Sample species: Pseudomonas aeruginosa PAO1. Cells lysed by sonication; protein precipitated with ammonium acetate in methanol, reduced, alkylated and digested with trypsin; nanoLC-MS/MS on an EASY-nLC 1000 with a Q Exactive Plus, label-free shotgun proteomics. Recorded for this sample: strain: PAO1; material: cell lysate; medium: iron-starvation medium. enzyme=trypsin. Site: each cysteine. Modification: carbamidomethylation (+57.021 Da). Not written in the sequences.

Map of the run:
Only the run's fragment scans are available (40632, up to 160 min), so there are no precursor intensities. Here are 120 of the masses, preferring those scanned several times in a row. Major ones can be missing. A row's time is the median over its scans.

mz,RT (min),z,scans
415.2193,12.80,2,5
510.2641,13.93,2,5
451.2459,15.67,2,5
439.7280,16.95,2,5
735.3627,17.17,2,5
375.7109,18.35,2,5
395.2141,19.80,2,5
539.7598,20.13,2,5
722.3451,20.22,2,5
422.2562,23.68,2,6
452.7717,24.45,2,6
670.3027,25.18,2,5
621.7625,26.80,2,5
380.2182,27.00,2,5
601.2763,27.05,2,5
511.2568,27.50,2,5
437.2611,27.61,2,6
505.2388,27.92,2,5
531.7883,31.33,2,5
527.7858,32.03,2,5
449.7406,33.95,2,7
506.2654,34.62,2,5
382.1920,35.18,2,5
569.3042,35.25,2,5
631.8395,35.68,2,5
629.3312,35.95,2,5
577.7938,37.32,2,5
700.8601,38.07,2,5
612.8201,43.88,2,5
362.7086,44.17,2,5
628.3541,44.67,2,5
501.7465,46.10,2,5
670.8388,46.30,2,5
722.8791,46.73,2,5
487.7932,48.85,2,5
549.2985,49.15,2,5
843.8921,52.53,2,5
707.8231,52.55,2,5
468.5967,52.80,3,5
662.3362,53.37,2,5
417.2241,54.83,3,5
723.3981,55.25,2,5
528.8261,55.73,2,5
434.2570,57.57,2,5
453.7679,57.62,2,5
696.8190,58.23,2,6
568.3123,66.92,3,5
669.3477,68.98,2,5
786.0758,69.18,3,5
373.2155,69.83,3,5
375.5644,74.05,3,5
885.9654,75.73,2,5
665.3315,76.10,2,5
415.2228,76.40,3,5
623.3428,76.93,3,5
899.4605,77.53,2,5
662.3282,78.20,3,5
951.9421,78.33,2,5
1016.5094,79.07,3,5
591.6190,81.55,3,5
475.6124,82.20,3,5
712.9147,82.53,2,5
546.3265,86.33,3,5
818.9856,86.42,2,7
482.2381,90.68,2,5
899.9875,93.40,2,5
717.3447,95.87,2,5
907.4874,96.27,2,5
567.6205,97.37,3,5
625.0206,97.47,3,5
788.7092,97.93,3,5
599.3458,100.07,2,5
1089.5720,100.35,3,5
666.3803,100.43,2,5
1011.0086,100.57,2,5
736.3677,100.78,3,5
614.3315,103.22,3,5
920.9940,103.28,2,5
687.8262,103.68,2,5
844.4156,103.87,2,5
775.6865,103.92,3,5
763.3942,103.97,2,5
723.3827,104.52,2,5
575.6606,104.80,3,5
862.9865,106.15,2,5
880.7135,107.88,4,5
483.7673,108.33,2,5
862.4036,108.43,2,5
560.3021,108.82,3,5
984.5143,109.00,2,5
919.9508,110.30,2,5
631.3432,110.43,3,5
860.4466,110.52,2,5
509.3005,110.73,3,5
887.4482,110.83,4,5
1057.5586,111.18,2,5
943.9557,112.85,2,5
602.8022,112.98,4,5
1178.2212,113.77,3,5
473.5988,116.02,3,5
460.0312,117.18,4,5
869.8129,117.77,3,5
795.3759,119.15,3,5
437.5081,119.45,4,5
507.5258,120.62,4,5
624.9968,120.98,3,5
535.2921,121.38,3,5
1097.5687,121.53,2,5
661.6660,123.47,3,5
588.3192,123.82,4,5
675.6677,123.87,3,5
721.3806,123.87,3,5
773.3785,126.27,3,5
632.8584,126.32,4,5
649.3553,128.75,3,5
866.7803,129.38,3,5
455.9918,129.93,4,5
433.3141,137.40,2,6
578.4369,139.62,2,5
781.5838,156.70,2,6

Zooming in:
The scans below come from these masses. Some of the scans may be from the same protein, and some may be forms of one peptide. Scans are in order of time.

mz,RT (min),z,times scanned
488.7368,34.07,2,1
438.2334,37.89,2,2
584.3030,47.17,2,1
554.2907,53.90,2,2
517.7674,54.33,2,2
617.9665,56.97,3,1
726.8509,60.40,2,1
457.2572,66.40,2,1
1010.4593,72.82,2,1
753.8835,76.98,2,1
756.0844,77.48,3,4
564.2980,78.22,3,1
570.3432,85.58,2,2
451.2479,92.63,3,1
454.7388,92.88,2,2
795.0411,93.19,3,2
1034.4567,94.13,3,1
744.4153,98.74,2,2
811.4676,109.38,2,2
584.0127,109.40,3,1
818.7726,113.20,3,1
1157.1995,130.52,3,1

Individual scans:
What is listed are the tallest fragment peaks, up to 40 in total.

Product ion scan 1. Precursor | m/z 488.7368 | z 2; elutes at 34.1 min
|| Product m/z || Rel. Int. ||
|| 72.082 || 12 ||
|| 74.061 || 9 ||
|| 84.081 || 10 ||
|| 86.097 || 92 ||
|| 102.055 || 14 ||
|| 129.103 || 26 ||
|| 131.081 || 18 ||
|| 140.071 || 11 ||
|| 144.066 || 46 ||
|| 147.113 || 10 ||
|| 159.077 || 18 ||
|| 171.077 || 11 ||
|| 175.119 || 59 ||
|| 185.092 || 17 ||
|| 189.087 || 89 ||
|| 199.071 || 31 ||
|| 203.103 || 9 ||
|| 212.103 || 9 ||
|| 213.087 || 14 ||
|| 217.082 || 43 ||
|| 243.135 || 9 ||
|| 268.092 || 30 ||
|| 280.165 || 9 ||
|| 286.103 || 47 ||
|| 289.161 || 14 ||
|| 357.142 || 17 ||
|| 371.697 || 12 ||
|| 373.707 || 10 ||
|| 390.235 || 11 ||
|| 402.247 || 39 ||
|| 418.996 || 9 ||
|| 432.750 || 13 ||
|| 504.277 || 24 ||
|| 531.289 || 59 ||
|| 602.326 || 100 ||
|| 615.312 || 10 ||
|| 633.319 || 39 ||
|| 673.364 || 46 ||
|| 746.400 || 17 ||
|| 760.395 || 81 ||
Rank 1: DTSAAEINR
Estimated probability: 99%
Close rivals: -
Source protein: Erythrose-4-phosphate dehydrogenase (epd, Q9I5Y5)
Peak annotations:
74.061  Imm-T
86.097  Imm-L/I
102.055  Imm-E
131.081  int(SA-CO)
159.077  int(SA)
175.119  y1
189.087  a2
199.071  b2-H2O
217.082  b2
243.135  int(EI)
286.103  b3-H2O
289.161  y2
357.142  b4-H2O
371.697  y7-H2O++
402.247  y3
531.289  y4
602.326  y5
673.364  y6
760.395  y7

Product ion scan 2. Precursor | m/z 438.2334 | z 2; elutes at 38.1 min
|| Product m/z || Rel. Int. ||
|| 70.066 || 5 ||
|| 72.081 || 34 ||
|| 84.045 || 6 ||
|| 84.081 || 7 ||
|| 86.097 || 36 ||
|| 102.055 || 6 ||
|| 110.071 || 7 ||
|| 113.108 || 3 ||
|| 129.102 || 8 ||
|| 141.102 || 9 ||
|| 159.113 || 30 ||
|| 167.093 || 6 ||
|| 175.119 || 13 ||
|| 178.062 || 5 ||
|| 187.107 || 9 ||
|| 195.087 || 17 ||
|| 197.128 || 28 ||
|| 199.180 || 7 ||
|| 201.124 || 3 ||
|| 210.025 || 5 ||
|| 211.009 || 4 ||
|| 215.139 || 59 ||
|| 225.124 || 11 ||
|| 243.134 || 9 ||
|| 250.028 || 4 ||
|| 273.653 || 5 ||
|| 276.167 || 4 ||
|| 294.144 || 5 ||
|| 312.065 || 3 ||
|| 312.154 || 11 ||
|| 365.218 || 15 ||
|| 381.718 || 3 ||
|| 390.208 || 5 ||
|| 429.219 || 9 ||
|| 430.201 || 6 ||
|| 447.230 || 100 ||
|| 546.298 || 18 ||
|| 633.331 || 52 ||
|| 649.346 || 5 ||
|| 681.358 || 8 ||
Rank 1: ELSVGNTR
Estimated probability: 99%
Close rivals: -
Source protein: Fimbrial assembly protein PilQ (pilQ, P34750)
Peak annotations:
72.081  Imm-V
84.045  Imm-E-H2O
86.097  Imm-L/I
102.055  a1
159.113  int(SV-CO)
175.119  y1
187.107  int(SV)
201.124  int(LS)
215.139  a2
225.124  b2-H2O
243.134  b2
273.653  y5++
276.167  y2
312.154  b3-H2O
390.208  y3
429.219  y4-H2O
430.201  y4-NH3
447.230  y4
546.298  y5
633.331  y6

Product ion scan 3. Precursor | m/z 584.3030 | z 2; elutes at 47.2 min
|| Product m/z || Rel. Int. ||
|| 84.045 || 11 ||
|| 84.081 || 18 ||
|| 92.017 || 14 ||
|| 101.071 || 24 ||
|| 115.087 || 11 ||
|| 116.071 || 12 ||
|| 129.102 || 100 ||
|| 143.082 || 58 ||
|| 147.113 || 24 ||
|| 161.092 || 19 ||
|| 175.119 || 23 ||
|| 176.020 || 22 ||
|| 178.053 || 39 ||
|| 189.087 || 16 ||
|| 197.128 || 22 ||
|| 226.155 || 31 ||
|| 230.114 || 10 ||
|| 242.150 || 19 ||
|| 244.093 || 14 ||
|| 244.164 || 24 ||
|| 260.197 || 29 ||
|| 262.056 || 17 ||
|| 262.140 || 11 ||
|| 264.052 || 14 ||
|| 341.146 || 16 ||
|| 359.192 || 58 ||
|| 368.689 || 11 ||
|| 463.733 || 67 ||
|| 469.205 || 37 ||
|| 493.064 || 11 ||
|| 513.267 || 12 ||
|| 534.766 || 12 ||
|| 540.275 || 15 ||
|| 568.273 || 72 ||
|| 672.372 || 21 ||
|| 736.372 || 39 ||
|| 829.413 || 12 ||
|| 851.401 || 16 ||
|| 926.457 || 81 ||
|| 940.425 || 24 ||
Rank 1: AAVPDQQVPKD
Estimated probability: 99%
Close rivals: -
Source protein: Erythrose-4-phosphate dehydrogenase (epd, Q9I5Y5)
Peak annotations:
84.045  Imm-Q-NH3
84.081  Imm-K-NH3
101.071  Imm-Q
115.087  a2
143.082  b2
242.150  b3
262.140  y2
341.146  int(PDQ)
359.192  y3
463.733  y8++
469.205  int(PDQQ)
513.267  y9++
540.275  y10-NH3++
568.273  int(PDQQV)
829.413  y7
926.457  y8

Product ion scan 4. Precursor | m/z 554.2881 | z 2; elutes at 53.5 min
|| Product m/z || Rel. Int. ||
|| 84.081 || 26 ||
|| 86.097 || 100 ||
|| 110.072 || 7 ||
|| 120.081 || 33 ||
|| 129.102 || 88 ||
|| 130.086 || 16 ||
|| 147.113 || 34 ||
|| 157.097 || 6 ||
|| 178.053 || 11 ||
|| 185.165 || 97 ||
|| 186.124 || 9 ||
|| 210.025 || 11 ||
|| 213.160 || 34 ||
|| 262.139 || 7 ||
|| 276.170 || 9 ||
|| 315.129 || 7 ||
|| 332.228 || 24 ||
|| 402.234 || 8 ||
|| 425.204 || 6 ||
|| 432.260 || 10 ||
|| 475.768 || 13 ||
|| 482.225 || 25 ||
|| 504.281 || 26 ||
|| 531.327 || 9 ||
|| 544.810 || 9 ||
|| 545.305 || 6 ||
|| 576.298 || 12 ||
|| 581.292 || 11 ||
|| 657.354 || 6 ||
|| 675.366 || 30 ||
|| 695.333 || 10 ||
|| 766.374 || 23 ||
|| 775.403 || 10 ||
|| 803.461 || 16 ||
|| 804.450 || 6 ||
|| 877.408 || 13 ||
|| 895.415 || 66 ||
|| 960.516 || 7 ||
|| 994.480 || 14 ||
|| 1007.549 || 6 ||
Rank 1: IVEANVGYDK
Estimated probability: 99%
Close rivals: -
Source protein: Fimbrial assembly protein PilQ (pilQ, P34750)
Peak annotations:
84.081  Imm-K-NH3
86.097  Imm-L/I
129.102  y1-H2O
130.086  y1-NH3
147.113  y1
185.165  a2
213.160  b2
262.139  y2
315.129  int(EAN)
425.204  y3
482.225  y4
581.292  y5
695.333  y6
766.374  y7
877.408  y8-H2O
895.415  y8
994.480  y9
Further peaks fit a co-eluting peptide: VGFKVEDGKK (2+, m/z 553.81): b2 157.097, y3 332.228, b4 432.260, b5 531.327, y5 576.298, y6 675.366, b7 775.403, y7 803.461, b9 960.516, y9 1007.549

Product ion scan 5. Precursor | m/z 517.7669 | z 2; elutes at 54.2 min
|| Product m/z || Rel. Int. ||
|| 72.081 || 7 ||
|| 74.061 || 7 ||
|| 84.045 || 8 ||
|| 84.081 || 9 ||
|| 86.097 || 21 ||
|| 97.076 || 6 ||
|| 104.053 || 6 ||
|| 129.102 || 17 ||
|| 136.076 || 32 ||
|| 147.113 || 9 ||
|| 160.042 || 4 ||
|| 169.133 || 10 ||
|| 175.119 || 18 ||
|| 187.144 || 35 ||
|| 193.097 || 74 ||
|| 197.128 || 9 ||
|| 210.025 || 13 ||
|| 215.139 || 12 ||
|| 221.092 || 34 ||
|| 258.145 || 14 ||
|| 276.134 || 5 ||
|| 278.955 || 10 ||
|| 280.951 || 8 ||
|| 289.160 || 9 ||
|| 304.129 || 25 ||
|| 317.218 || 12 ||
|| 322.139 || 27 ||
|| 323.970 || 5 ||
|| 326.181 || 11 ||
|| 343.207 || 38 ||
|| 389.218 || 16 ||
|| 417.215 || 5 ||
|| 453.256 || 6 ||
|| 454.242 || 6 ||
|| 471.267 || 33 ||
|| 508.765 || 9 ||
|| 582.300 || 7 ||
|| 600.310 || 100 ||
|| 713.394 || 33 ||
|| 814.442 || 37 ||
Rank 1: GYTIEQPAR
Estimated probability: 99%
Close rivals: -
Source protein: Fimbrial assembly protein PilQ (pilQ, P34750)
Peak annotations:
74.061  Imm-T
84.045  Imm-E-H2O
86.097  Imm-L/I
136.076  Imm-Y
175.119  y1
187.144  int(TI-CO)
193.097  a2
197.128  int(TI-H2O)
215.139  int(TI)
221.092  b2
304.129  b3-H2O
322.139  b3
326.181  y3-NH3
343.207  y3
417.215  b4-H2O
453.256  y4-H2O
454.242  y4-NH3
471.267  y4
508.765  precursor-H2O++
582.300  y5-H2O
600.310  y5
713.394  y6
814.442  y7

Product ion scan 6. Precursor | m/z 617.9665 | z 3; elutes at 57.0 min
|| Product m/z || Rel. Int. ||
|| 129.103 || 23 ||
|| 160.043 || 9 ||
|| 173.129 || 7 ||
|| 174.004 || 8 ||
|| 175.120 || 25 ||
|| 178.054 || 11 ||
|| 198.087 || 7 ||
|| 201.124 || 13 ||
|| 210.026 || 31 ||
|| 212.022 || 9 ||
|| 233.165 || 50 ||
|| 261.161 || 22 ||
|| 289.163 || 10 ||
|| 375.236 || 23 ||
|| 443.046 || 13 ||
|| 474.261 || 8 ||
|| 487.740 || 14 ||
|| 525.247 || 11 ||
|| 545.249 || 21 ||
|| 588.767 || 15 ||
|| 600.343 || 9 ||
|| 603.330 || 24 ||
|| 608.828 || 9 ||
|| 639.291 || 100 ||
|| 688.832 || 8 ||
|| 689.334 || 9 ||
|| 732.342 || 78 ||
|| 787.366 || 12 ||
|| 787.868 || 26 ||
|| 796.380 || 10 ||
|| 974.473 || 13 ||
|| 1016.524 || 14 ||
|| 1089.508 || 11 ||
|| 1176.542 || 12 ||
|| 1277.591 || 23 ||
Rank 1: LFQSVTSDGGQEGKEGGR
Estimated probability: 99%
Close rivals: -
Source protein: Fimbrial assembly protein PilQ (pilQ, P34750)
Peak annotations:
173.129  int(VT-CO)
175.120  y1
201.124  int(VT)
233.165  a2
261.161  b2
289.163  y3
487.740  y10++
545.249  y11++
588.767  y12++
603.330  y6
639.291  y13++
688.832  y14++
689.334  y14++ iso1
732.342  y15++
787.366  y16-H2O++
787.868  y16-NH3++
796.380  y16++
974.473  y10
1089.508  y11
1176.542  y12
1277.591  y13

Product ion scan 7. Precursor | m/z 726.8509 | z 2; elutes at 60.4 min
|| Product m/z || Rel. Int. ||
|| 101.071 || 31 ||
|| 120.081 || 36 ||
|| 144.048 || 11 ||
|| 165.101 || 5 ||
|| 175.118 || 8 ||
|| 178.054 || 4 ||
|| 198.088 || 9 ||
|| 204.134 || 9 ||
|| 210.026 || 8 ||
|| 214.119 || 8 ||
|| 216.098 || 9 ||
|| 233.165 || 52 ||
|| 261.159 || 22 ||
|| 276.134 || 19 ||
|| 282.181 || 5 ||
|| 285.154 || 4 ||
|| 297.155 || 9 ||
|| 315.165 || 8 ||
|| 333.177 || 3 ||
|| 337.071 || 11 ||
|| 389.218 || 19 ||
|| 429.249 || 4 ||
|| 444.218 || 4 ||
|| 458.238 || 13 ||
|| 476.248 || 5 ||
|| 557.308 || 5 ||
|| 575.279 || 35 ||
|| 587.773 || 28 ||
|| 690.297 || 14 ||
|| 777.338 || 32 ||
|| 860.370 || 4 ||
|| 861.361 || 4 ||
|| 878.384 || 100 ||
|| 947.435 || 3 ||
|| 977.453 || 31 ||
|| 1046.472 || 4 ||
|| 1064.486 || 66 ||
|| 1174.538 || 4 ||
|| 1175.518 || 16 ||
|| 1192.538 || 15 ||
Compared with scan 6, the neutral mass is about 399.19 Da lighter. Recurring here: that scan's b2. Moved by the same mass: scan 6's y6 to 204.134 (y2 here), y10 to 575.279 (y6 here), y12 to 777.338 (y8 here), y13 to 878.384 (y9 here).
Rank 1: LFQSVTSDGGQEGK
Estimated probability: 99%
Close rivals: -
Source protein: Fimbrial assembly protein PilQ (pilQ, P34750)
Peak annotations:
101.071  Imm-Q
120.081  Imm-F
198.088  int(QS-H2O)
204.134  y2
216.098  int(QS)
233.165  a2
261.159  b2
276.134  int(FQ)
315.165  y3-H2O
333.177  y3
389.218  b3
458.238  b4-H2O
476.248  b4
557.308  b5-H2O
575.279  y6
587.773  y12-H2O++
777.338  y8
860.370  y9-H2O
861.361  y9-NH3
878.384  y9
977.453  y10
1046.472  y11-H2O
1064.486  y11
1174.538  y12-H2O
1175.518  y12-NH3
1192.538  y12

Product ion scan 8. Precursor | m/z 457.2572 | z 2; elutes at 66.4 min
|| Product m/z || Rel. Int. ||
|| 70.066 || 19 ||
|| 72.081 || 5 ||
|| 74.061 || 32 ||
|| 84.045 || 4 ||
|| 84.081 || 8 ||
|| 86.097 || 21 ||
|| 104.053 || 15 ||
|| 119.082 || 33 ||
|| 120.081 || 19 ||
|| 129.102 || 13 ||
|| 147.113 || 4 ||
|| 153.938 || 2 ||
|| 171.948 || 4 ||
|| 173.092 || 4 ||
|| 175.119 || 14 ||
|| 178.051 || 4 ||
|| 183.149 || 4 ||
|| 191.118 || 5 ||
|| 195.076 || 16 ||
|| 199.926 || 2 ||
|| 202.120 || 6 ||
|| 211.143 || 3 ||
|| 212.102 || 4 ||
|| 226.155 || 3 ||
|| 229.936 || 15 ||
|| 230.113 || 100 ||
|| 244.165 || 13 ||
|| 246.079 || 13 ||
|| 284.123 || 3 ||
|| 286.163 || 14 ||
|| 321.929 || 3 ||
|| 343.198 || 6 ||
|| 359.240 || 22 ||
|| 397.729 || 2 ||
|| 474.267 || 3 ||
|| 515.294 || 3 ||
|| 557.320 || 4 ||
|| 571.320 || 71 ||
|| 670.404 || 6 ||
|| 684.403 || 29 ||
Rank 1: TQLPDALR
Estimated probability: 99%
Close rivals: -
Source protein: Fimbrial assembly protein PilQ (pilQ, P34750)
Peak annotations:
70.066  Imm-P
74.061  a1
84.045  Imm-Q-NH3
86.097  Imm-L/I
175.119  y1
183.149  int(LP-CO)
202.120  a2
211.143  int(LP)
212.102  b2-H2O
230.113  b2
284.123  int(PDA)
286.163  y5++
343.198  b3
359.240  y3
397.729  y7-H2O++
474.267  y4
571.320  y5
684.403  y6

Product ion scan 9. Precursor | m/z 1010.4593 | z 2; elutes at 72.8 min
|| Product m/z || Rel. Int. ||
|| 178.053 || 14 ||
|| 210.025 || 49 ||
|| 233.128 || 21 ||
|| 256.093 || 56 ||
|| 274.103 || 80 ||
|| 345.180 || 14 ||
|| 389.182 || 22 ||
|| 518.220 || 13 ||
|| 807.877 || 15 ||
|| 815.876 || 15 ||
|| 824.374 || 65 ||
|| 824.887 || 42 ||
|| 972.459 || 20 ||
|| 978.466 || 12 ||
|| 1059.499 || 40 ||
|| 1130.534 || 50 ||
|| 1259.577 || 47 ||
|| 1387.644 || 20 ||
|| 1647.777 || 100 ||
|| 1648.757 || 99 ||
Rank 1: GSEVPYQEASSSGATSTSFK
Estimated probability: 90%
Close rivals: -
Source protein: Fimbrial assembly protein PilQ (pilQ, P34750)
Peak annotations:
256.093  b3-H2O
274.103  b3
389.182  int(PYQ)
815.876  y16-NH3++
824.374  y16++
972.459  y10
1059.499  y11
1130.534  y12
1259.577  y13
1387.644  y14
1647.777  y16

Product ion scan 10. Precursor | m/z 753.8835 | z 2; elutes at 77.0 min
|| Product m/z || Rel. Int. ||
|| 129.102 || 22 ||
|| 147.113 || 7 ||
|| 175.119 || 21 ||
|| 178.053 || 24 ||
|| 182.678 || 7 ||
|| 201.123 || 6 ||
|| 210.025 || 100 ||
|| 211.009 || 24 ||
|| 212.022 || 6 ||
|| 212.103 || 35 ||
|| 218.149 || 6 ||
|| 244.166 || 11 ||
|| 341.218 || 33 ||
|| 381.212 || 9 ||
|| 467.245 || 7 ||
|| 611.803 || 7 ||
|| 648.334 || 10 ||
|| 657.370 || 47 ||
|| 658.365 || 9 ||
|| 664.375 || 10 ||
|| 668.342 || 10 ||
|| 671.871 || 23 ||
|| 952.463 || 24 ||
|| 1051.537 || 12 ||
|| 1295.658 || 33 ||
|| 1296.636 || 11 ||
Rank 1: PNPFVEEAGPQPPK
Estimated probability: 90%
Close rivals: -
Source protein: Pilus assembly protein PilZ (PA3353, Q9HYP3)
Peak annotations:
129.102  y1-H2O
147.113  y1
212.103  b2
244.166  y2
341.218  y3
648.334  y12++
952.463  y9
1051.537  y10
1295.658  y12

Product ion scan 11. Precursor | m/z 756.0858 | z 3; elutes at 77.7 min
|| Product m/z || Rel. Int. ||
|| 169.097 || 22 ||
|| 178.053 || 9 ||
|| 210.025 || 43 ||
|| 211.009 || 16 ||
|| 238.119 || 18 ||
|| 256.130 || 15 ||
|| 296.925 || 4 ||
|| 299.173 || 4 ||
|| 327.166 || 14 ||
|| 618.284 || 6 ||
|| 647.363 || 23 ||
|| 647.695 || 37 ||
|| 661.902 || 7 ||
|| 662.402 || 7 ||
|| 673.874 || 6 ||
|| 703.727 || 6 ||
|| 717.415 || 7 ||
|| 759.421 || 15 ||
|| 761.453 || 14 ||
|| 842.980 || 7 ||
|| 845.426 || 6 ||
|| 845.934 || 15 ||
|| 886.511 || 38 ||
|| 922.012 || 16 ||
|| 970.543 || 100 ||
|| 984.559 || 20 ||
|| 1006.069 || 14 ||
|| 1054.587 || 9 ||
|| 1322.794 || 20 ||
Rank 1: ASPAPASYAQPIKPKPYVPAGR
Estimated probability: 90%
Close rivals: -
Source protein: Fimbrial assembly protein PilQ (pilQ, P34750)
Peak annotations:
169.097  int(PA)
238.119  b3-H2O
256.130  b3
299.173  a4
327.166  b4
618.284  int(PASYAQ)
661.902  y12++
662.402  y12++ iso1
717.415  y13-NH3++
759.421  y7
761.453  y14++
842.980  y15++
922.012  y17++
970.543  y18++
984.559  y9
1006.069  y19++
1054.587  y20++
1322.794  y12

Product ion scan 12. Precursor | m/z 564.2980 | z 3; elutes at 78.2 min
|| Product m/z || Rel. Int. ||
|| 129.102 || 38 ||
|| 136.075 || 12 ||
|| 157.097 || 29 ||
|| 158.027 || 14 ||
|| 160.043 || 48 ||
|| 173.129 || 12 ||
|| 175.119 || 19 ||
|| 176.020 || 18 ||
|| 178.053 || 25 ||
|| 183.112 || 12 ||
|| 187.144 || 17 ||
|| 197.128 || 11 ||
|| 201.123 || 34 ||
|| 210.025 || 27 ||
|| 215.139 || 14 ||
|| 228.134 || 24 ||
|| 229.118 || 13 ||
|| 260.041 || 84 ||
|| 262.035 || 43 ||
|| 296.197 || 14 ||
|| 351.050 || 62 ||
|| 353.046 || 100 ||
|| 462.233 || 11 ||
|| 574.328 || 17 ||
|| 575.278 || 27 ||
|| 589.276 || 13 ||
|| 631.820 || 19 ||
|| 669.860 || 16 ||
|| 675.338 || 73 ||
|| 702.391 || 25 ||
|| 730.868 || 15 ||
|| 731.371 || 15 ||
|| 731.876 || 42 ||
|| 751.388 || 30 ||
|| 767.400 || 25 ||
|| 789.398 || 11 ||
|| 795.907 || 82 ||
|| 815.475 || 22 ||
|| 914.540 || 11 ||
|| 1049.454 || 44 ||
Rank 1: VGALSIVTESRDESAR picked at isotope +1
Estimated probability: 90%
Close rivals: -
Source protein: Aspartate aminotransferase (aspC, P72173)
Peak annotations:
129.102  a2
157.097  b2
175.119  y1
228.134  b3
462.233  y4
575.278  y10++
631.820  y11++
675.338  y12++
731.876  y13++
767.400  y14++
795.907  y15++

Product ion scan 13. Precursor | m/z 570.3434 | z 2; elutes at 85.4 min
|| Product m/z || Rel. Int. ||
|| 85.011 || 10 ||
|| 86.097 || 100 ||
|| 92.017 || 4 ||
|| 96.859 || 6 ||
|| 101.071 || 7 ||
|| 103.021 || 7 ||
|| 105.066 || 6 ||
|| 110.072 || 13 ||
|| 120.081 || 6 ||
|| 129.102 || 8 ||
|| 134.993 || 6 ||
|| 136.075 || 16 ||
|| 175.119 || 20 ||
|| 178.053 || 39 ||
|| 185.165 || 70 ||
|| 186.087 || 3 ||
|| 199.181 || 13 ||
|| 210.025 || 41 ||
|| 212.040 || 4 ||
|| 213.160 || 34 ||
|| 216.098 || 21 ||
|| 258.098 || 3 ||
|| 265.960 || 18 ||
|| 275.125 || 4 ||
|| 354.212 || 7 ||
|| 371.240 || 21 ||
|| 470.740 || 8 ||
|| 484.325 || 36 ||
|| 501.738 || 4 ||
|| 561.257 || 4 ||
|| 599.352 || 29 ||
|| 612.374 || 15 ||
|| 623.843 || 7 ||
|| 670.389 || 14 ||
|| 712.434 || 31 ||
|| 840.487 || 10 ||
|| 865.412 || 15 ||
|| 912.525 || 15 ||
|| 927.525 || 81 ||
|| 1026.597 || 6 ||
Rank 1: IVSQLDIPVR
Estimated probability: 99%
Close rivals: -
Source protein: Fimbrial assembly protein PilQ (pilQ, P34750)
Peak annotations:
86.097  Imm-L/I
101.071  Imm-Q
175.119  y1
185.165  a2
213.160  b2
216.098  int(SQ)
354.212  y3-NH3
371.240  y3
484.325  y4
599.352  y5
712.434  y6
840.487  y7
927.525  y8
1026.597  y9

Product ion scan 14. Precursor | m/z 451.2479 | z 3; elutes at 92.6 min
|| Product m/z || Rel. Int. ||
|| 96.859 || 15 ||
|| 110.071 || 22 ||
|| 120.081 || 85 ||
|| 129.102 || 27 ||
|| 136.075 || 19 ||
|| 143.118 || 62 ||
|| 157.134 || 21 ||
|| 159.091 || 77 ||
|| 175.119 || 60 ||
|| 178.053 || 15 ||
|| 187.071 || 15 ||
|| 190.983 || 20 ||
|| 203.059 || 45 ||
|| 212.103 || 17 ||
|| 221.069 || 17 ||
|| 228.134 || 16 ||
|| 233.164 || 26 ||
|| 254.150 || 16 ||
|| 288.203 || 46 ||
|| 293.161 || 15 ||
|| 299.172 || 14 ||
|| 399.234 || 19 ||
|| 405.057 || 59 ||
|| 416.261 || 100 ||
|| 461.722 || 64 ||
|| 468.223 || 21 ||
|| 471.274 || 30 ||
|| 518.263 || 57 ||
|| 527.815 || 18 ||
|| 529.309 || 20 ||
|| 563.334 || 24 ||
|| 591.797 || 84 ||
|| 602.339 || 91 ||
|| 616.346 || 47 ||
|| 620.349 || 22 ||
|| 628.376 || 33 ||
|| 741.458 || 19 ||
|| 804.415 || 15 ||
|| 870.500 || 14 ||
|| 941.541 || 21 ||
Rank 1: unknown
A peptide near this m/z would explain some peaks: LNALAEIVKPER (3+, m/z 451.60): y1 175.119, b2 228.134, b3 299.172, y4 529.309, y5 628.376, y6 741.458, y7 870.500, y8 941.541

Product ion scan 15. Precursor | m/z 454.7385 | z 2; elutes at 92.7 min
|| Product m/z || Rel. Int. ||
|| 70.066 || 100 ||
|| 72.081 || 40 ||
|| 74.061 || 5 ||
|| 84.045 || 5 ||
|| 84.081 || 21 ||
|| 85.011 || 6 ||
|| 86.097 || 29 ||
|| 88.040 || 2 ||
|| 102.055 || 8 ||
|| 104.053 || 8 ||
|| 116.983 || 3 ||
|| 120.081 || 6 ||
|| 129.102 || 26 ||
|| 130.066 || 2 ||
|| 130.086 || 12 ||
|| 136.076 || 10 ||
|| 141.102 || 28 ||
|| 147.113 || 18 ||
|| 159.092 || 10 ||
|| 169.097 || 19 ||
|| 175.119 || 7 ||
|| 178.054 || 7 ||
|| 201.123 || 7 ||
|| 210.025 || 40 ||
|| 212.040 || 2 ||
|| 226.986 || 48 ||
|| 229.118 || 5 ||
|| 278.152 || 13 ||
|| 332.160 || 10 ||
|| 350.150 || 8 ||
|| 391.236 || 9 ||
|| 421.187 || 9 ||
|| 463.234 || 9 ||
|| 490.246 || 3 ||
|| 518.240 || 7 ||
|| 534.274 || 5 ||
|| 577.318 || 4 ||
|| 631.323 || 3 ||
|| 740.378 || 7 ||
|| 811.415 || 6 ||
Rank 1: PAYWLMK
Estimated probability: 99%
Close rivals: -
Source protein: EVE domain-containing protein (PA5229, Q9HTW1)
Peak annotations:
70.066  Imm-P
84.081  Imm-K-NH3
86.097  Imm-L/I
104.053  Imm-M
129.102  y1-H2O
130.086  y1-NH3
136.076  Imm-Y
141.102  a2
147.113  y1
159.092  Imm-W
169.097  b2
278.152  y2
332.160  b3
350.150  int(YW)
391.236  y3
421.187  int(AYW)
463.234  int(YWL)
490.246  a4
518.240  b4
534.274  int(AYWL)
577.318  y4
631.323  b5
740.378  y5
811.415  y6

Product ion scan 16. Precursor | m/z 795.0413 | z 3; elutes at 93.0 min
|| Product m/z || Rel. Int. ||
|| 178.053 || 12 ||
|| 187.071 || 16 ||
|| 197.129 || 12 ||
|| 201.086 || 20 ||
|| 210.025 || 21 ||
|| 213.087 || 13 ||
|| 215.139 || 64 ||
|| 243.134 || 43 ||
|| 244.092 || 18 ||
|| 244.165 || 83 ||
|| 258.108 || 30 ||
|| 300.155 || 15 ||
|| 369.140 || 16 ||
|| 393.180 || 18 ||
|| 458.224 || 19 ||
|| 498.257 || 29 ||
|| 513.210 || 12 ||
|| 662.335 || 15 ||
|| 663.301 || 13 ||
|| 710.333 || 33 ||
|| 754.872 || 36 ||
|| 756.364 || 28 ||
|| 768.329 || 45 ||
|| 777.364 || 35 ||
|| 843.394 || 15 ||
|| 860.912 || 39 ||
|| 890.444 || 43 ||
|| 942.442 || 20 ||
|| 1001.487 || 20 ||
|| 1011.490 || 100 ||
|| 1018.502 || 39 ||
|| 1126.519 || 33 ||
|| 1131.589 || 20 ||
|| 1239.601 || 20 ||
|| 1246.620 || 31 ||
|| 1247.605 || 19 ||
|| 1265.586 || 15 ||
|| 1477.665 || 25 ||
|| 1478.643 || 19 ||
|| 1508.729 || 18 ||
Rank 1: IEGEAYPDPTALDPASPYHDPK
Estimated probability: 99%
Close rivals: -
Source protein: EVE domain-containing protein (PA5229, Q9HTW1)
Peak annotations:
187.071  int(EG)
201.086  int(EA)
213.087  int(PD)
215.139  a2
243.134  b2
244.165  y2
258.108  int(GEA)
300.155  b3
498.257  int(PTALD)
513.210  int(PYHD)
663.301  b6
754.872  y14++
756.364  y6
843.394  y7
860.912  y16++
942.442  y17++
1011.490  y9
1126.519  y10
1239.601  y11
1508.729  y14
Further peaks fit a co-eluting peptide: LTQDLQLDADSLEK (2+, m/z 794.91): b4 458.224, y6 662.335, y7 777.364, y8 890.444, y9 1018.502, y10 1131.589, y11 1246.620

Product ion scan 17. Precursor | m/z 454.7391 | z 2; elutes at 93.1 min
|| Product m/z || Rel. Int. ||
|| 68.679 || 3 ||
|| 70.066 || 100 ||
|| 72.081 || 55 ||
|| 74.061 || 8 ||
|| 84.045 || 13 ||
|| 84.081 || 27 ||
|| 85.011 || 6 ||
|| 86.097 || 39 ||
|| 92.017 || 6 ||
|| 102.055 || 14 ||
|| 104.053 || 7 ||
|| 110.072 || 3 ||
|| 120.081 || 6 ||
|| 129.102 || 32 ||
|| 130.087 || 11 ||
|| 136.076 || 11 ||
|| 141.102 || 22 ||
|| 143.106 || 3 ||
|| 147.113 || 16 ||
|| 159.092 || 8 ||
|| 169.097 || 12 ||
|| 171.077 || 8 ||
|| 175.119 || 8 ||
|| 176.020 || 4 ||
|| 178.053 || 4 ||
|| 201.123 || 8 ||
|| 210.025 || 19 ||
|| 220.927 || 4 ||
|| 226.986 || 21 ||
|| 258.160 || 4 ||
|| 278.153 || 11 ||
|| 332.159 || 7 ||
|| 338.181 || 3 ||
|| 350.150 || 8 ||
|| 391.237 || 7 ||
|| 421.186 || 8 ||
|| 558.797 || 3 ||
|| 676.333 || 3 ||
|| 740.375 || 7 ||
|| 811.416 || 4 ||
The same precursor as scan 15 and at about the same time. Shared peaks include scan 15's b2, b3, y1, y2, y3, y5 and y6.
Rank 1: PAYWLMK
Estimated probability: 99%
Close rivals: -
Source protein: EVE domain-containing protein (PA5229, Q9HTW1)
Peak annotations:
70.066  Imm-P
84.081  Imm-K-NH3
86.097  Imm-L/I
104.053  Imm-M
129.102  y1-H2O
130.087  y1-NH3
136.076  Imm-Y
141.102  a2
147.113  y1
159.092  Imm-W
169.097  b2
278.153  y2
332.159  b3
350.150  int(YW)
391.237  y3
421.186  int(AYW)
740.375  y5
811.416  y6

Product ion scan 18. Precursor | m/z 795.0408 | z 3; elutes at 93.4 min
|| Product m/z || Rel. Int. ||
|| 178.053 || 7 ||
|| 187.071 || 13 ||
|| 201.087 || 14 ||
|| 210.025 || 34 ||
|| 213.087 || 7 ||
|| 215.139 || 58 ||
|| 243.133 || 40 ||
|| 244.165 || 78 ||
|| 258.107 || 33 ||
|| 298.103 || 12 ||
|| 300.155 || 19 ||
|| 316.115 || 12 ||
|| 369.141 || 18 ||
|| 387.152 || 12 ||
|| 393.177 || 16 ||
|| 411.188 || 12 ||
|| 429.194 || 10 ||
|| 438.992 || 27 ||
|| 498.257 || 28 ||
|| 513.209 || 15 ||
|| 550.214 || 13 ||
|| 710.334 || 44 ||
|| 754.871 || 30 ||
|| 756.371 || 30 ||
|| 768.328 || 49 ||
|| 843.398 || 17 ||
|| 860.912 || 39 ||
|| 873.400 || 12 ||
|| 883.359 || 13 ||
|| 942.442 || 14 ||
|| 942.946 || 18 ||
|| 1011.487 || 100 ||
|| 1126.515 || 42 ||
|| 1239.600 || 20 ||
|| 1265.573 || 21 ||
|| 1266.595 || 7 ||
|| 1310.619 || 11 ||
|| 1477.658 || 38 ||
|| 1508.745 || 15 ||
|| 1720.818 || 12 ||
Same precursor as scan 16 and at about the same time. Shared peaks include that scan's y7, y9, y10, y11, y14, y14++, y16++ and y17++.
Rank 1: IEGEAYPDPTALDPASPYHDPK
Estimated probability: 99%
Close rivals: -
Source protein: EVE domain-containing protein (PA5229, Q9HTW1)
Peak annotations:
187.071  int(EG)
201.087  int(EA)
213.087  int(PD)
215.139  a2
243.133  b2
244.165  y2
258.107  int(GEA)
298.103  int(EGE-H2O)
300.155  b3
316.115  int(EGE)
387.152  int(EGEA)
411.188  b4-H2O
429.194  b4
498.257  int(PTALD)
513.209  int(PYHD)
754.871  y14++
756.371  y6
843.398  y7
860.912  y16++
942.442  y17++
942.946  y17++ iso1
1011.487  y9
1126.515  y10
1239.600  y11
1508.745  y14
1720.818  y16

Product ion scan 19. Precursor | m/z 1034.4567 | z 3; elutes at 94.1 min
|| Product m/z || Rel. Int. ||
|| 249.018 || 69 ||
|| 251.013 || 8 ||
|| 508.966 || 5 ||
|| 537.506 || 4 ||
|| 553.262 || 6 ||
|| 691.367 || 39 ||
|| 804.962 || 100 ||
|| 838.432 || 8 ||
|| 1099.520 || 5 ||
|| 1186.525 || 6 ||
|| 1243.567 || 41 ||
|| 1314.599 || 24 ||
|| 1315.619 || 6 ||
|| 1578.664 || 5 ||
Rank 1: DGN(+0.98)IGIKDEDGMNCGPIAGSCTFPTTGTSK
Estimated probability: 30%
Close rivals: DGNIGIKDEDGMN(+0.98)CGPIAGSCTFPTTGTSK (confidence 20%); DGNIGIKDEDGMNCGPIAGSCTFPTTGTSK picked at isotope +1 (confidence 10%)
The extra dalton could be deamidation or an isotope peak.
Source protein: Fimbrial assembly protein PilQ (pilQ, P34750), if the peptide is right
Peak annotations, assuming the first:
553.262  b6-H2O
691.367  y7
838.432  y8
1099.520  y10
1186.525  y11
1243.567  y12
1314.599  y13

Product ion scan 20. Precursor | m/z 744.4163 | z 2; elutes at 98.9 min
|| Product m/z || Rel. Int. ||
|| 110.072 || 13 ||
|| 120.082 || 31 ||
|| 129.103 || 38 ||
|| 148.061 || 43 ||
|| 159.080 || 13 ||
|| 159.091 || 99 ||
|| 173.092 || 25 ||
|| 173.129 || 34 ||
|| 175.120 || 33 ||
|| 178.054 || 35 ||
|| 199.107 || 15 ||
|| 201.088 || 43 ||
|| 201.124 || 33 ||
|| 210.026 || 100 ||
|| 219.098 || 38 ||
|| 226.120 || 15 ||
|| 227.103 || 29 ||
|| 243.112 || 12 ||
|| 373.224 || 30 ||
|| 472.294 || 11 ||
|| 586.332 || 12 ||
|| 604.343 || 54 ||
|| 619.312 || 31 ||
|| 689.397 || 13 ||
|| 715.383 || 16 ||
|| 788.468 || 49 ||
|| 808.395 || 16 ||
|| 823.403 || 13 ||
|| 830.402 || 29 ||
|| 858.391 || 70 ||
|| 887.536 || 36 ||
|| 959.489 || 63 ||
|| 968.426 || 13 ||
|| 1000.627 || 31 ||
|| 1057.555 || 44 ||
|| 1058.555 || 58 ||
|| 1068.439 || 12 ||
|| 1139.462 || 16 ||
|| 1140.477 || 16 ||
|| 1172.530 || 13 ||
Rank 1: not identified

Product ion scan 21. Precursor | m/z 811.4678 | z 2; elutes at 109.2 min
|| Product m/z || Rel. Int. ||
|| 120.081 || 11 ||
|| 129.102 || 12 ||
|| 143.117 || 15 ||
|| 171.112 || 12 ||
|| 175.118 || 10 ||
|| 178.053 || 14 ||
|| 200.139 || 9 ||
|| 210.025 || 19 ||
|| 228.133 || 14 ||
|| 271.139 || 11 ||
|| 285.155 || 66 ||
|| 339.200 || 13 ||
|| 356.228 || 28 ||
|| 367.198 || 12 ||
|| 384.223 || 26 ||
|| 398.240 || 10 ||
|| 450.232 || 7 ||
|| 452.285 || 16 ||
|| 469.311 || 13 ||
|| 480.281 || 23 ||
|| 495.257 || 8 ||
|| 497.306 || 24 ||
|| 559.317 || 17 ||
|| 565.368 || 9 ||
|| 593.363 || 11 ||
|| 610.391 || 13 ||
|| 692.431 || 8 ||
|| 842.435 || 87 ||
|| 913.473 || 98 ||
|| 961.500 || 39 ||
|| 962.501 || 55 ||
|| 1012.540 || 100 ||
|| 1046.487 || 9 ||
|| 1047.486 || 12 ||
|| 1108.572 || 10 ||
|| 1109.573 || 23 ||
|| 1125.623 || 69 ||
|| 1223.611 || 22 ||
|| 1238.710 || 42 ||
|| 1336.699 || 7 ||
Rank 1: LGNVLLVAPADEIAAR
Estimated probability: 99%
Close rivals: -
Source protein: Fimbrial assembly protein PilQ (pilQ, P34750)
Peak annotations:
143.117  a2
171.112  b2
175.118  y1
271.139  int(GNV)
285.155  b3
339.200  int(VAPA)
356.228  a4
367.198  b4-NH3
384.223  b4
469.311  a5
480.281  b5-NH3
497.306  b5
559.317  y5
593.363  b6-NH3
610.391  b6
692.431  b7-NH3
842.435  y8
913.473  y9
1012.540  y10
1125.623  y11
1238.710  y12

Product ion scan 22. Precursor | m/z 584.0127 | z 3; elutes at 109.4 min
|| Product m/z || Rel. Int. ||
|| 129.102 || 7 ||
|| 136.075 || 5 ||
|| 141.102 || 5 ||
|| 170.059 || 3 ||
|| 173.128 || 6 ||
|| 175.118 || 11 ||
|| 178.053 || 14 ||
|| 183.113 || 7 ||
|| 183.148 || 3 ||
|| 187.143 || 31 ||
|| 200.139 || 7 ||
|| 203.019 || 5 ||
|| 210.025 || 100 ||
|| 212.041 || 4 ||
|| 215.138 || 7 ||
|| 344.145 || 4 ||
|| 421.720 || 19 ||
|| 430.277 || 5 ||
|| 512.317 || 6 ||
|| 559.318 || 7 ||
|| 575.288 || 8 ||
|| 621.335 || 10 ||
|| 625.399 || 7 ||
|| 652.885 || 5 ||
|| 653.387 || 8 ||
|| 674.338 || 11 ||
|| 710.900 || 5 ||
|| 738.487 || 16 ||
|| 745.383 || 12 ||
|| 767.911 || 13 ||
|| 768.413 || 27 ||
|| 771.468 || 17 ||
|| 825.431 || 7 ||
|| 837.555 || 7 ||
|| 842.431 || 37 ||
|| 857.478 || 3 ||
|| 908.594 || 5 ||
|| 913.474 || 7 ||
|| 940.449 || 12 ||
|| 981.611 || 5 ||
Relative to scan 21, this peptide measures about 128.10 Da heavier. Recurring here: scan 21's y1, y5, y8 and y9. Moved by the same mass: that scan's b4 to 512.317 (b5 here), b5 to 625.399 (b6 here), b6 to 738.487 (b7 here).
Rank 1: KLGNVLLVAPADEIAAR
Estimated probability: 99%
Close rivals: -
Source protein: Fimbrial assembly protein PilQ (pilQ, P34750)
Peak annotations:
141.102  b3-H2O++
175.118  y1
421.720  y8++
430.277  y4
512.317  b5
559.318  y5
625.399  b6
674.338  y6
738.487  b7
745.383  y7
837.555  b8
842.431  y8
908.594  b9
913.474  y9

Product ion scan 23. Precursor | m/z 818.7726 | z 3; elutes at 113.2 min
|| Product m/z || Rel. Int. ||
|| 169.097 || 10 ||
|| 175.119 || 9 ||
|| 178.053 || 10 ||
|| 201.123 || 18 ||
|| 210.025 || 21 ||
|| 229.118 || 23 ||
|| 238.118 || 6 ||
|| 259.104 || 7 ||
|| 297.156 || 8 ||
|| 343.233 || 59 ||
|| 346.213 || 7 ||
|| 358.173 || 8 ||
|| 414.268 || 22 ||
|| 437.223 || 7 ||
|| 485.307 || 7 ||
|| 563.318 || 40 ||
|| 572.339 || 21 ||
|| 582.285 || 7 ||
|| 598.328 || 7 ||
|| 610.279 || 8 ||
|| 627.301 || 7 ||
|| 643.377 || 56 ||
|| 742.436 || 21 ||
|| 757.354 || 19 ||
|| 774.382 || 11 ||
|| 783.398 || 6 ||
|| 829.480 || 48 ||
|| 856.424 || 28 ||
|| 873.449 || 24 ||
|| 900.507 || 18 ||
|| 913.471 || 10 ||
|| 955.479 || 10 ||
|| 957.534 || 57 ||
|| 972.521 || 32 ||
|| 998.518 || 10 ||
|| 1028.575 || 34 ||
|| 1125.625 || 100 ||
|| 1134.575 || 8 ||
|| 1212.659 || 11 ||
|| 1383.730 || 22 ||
Rank 1: VEGNNLFVVVGNSPAGASVASAAPVK
Estimated probability: 99%
Close rivals: -
Source protein: Fimbrial assembly protein PilQ (pilQ, P34750)
Peak annotations:
169.097  int(PA)
201.123  a2
229.118  b2
259.104  int(GNS)
297.156  int(PAGA)
343.233  y3
346.213  int(FVV)
358.173  int(VGNS)
414.268  y4
485.307  y5
563.318  y13++
572.339  y6
598.328  y14-NH3++
610.279  b6-NH3
627.301  b6
643.377  y7
742.436  y8
757.354  b7-NH3
774.382  b7
829.480  y9
856.424  b8-NH3
873.449  b8
900.507  y10
955.479  b9-NH3
957.534  y11
972.521  b9
1028.575  y12
1125.625  y13
1212.659  y14
1383.730  y16

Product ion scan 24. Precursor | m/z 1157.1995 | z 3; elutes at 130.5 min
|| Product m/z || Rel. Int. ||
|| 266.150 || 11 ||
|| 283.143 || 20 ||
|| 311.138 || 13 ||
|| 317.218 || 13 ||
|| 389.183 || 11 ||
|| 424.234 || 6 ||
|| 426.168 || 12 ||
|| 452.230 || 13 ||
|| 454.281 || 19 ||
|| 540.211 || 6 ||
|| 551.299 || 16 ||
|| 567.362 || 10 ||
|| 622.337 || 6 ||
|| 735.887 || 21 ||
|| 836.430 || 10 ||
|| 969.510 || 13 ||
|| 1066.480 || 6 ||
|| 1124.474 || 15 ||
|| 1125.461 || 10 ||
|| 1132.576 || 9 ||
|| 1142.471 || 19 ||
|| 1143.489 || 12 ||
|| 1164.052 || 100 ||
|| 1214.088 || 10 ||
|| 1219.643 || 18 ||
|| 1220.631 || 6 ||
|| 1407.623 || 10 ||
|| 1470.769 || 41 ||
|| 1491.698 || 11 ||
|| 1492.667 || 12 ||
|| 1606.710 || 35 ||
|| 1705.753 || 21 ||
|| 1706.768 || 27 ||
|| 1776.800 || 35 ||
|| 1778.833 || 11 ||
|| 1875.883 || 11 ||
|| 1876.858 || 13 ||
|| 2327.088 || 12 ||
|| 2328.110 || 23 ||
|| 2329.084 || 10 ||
Rank 1: unknown
A peptide near this m/z would explain some peaks: YFDNPDGFSVPPAWVAVDDDEYSEWLHGLK (3+, m/z 1156.86): b2 311.138, y3 317.218, b3 426.168, b4 540.211, y5 567.362, y8 969.510, y9 1132.576, b13 1407.623, y13 1606.710, y15 1776.800, y16 1875.883, y20 2327.088

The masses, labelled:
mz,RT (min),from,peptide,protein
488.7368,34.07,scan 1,DTSAAEINR,epd
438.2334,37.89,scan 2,ELSVGNTR,pilQ
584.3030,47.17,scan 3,AAVPDQQVPKD,epd
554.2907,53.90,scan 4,IVEANVGYDK,pilQ
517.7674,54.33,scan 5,GYTIEQPAR,pilQ
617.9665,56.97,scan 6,LFQSVTSDGGQEGKEGGR,pilQ
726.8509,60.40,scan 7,LFQSVTSDGGQEGK,pilQ
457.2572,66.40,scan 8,TQLPDALR,pilQ
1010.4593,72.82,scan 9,GSEVPYQEASSSGATSTSFK,pilQ
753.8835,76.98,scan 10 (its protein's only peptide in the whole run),PNPFVEEAGPQPPK,Pilus assembly protein PilZ (Q9HYP3) (rests on one peptide)
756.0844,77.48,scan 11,ASPAPASYAQPIKPKPYVPAGR,pilQ
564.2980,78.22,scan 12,VGALSIVTESRDESAR picked at isotope +1,aspC
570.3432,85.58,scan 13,IVSQLDIPVR,pilQ
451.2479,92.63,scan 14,unknown,-
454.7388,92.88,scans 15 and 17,PAYWLMK,EVE domain-containing protein (Q9HTW1)
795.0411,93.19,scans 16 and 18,IEGEAYPDPTALDPASPYHDPK,EVE domain-containing protein (Q9HTW1)
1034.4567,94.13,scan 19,DGN(+0.98)IGIKDEDGMNCGPIAGSCTFPTTGTSK (only a guess),"pilQ, if the peptide is right"
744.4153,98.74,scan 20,unknown,-
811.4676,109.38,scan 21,LGNVLLVAPADEIAAR,pilQ
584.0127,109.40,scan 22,KLGNVLLVAPADEIAAR,pilQ
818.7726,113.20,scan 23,VEGNNLFVVVGNSPAGASVASAAPVK,pilQ
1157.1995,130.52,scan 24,unknown,-

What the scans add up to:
- Scans 1 and 3: 2 peptides of Erythrose-4-phosphate dehydrogenase (epd, Q9I5Y5). These scans cover residues 260-268 and 343-353 of its 353 residues.
- Scans 2, 4, 5, 6, 7, 8, 9, 11, 13, 21, 22 and 23: 12 peptides of Fimbrial assembly protein PilQ (pilQ, P34750). These scans cover residues 54-62, 80-87, 114-161, 205-212, 344-360, 395-412, 439-448, 456-465 and 577-596 of its 714 residues. Scan 19 may belong here too.
- Scans 15, 16, 17 and 18: 2 peptides of EVE domain-containing protein (PA5229, Q9HTW1). These scans cover residues 2-8 and 66-87 of its 152 residues.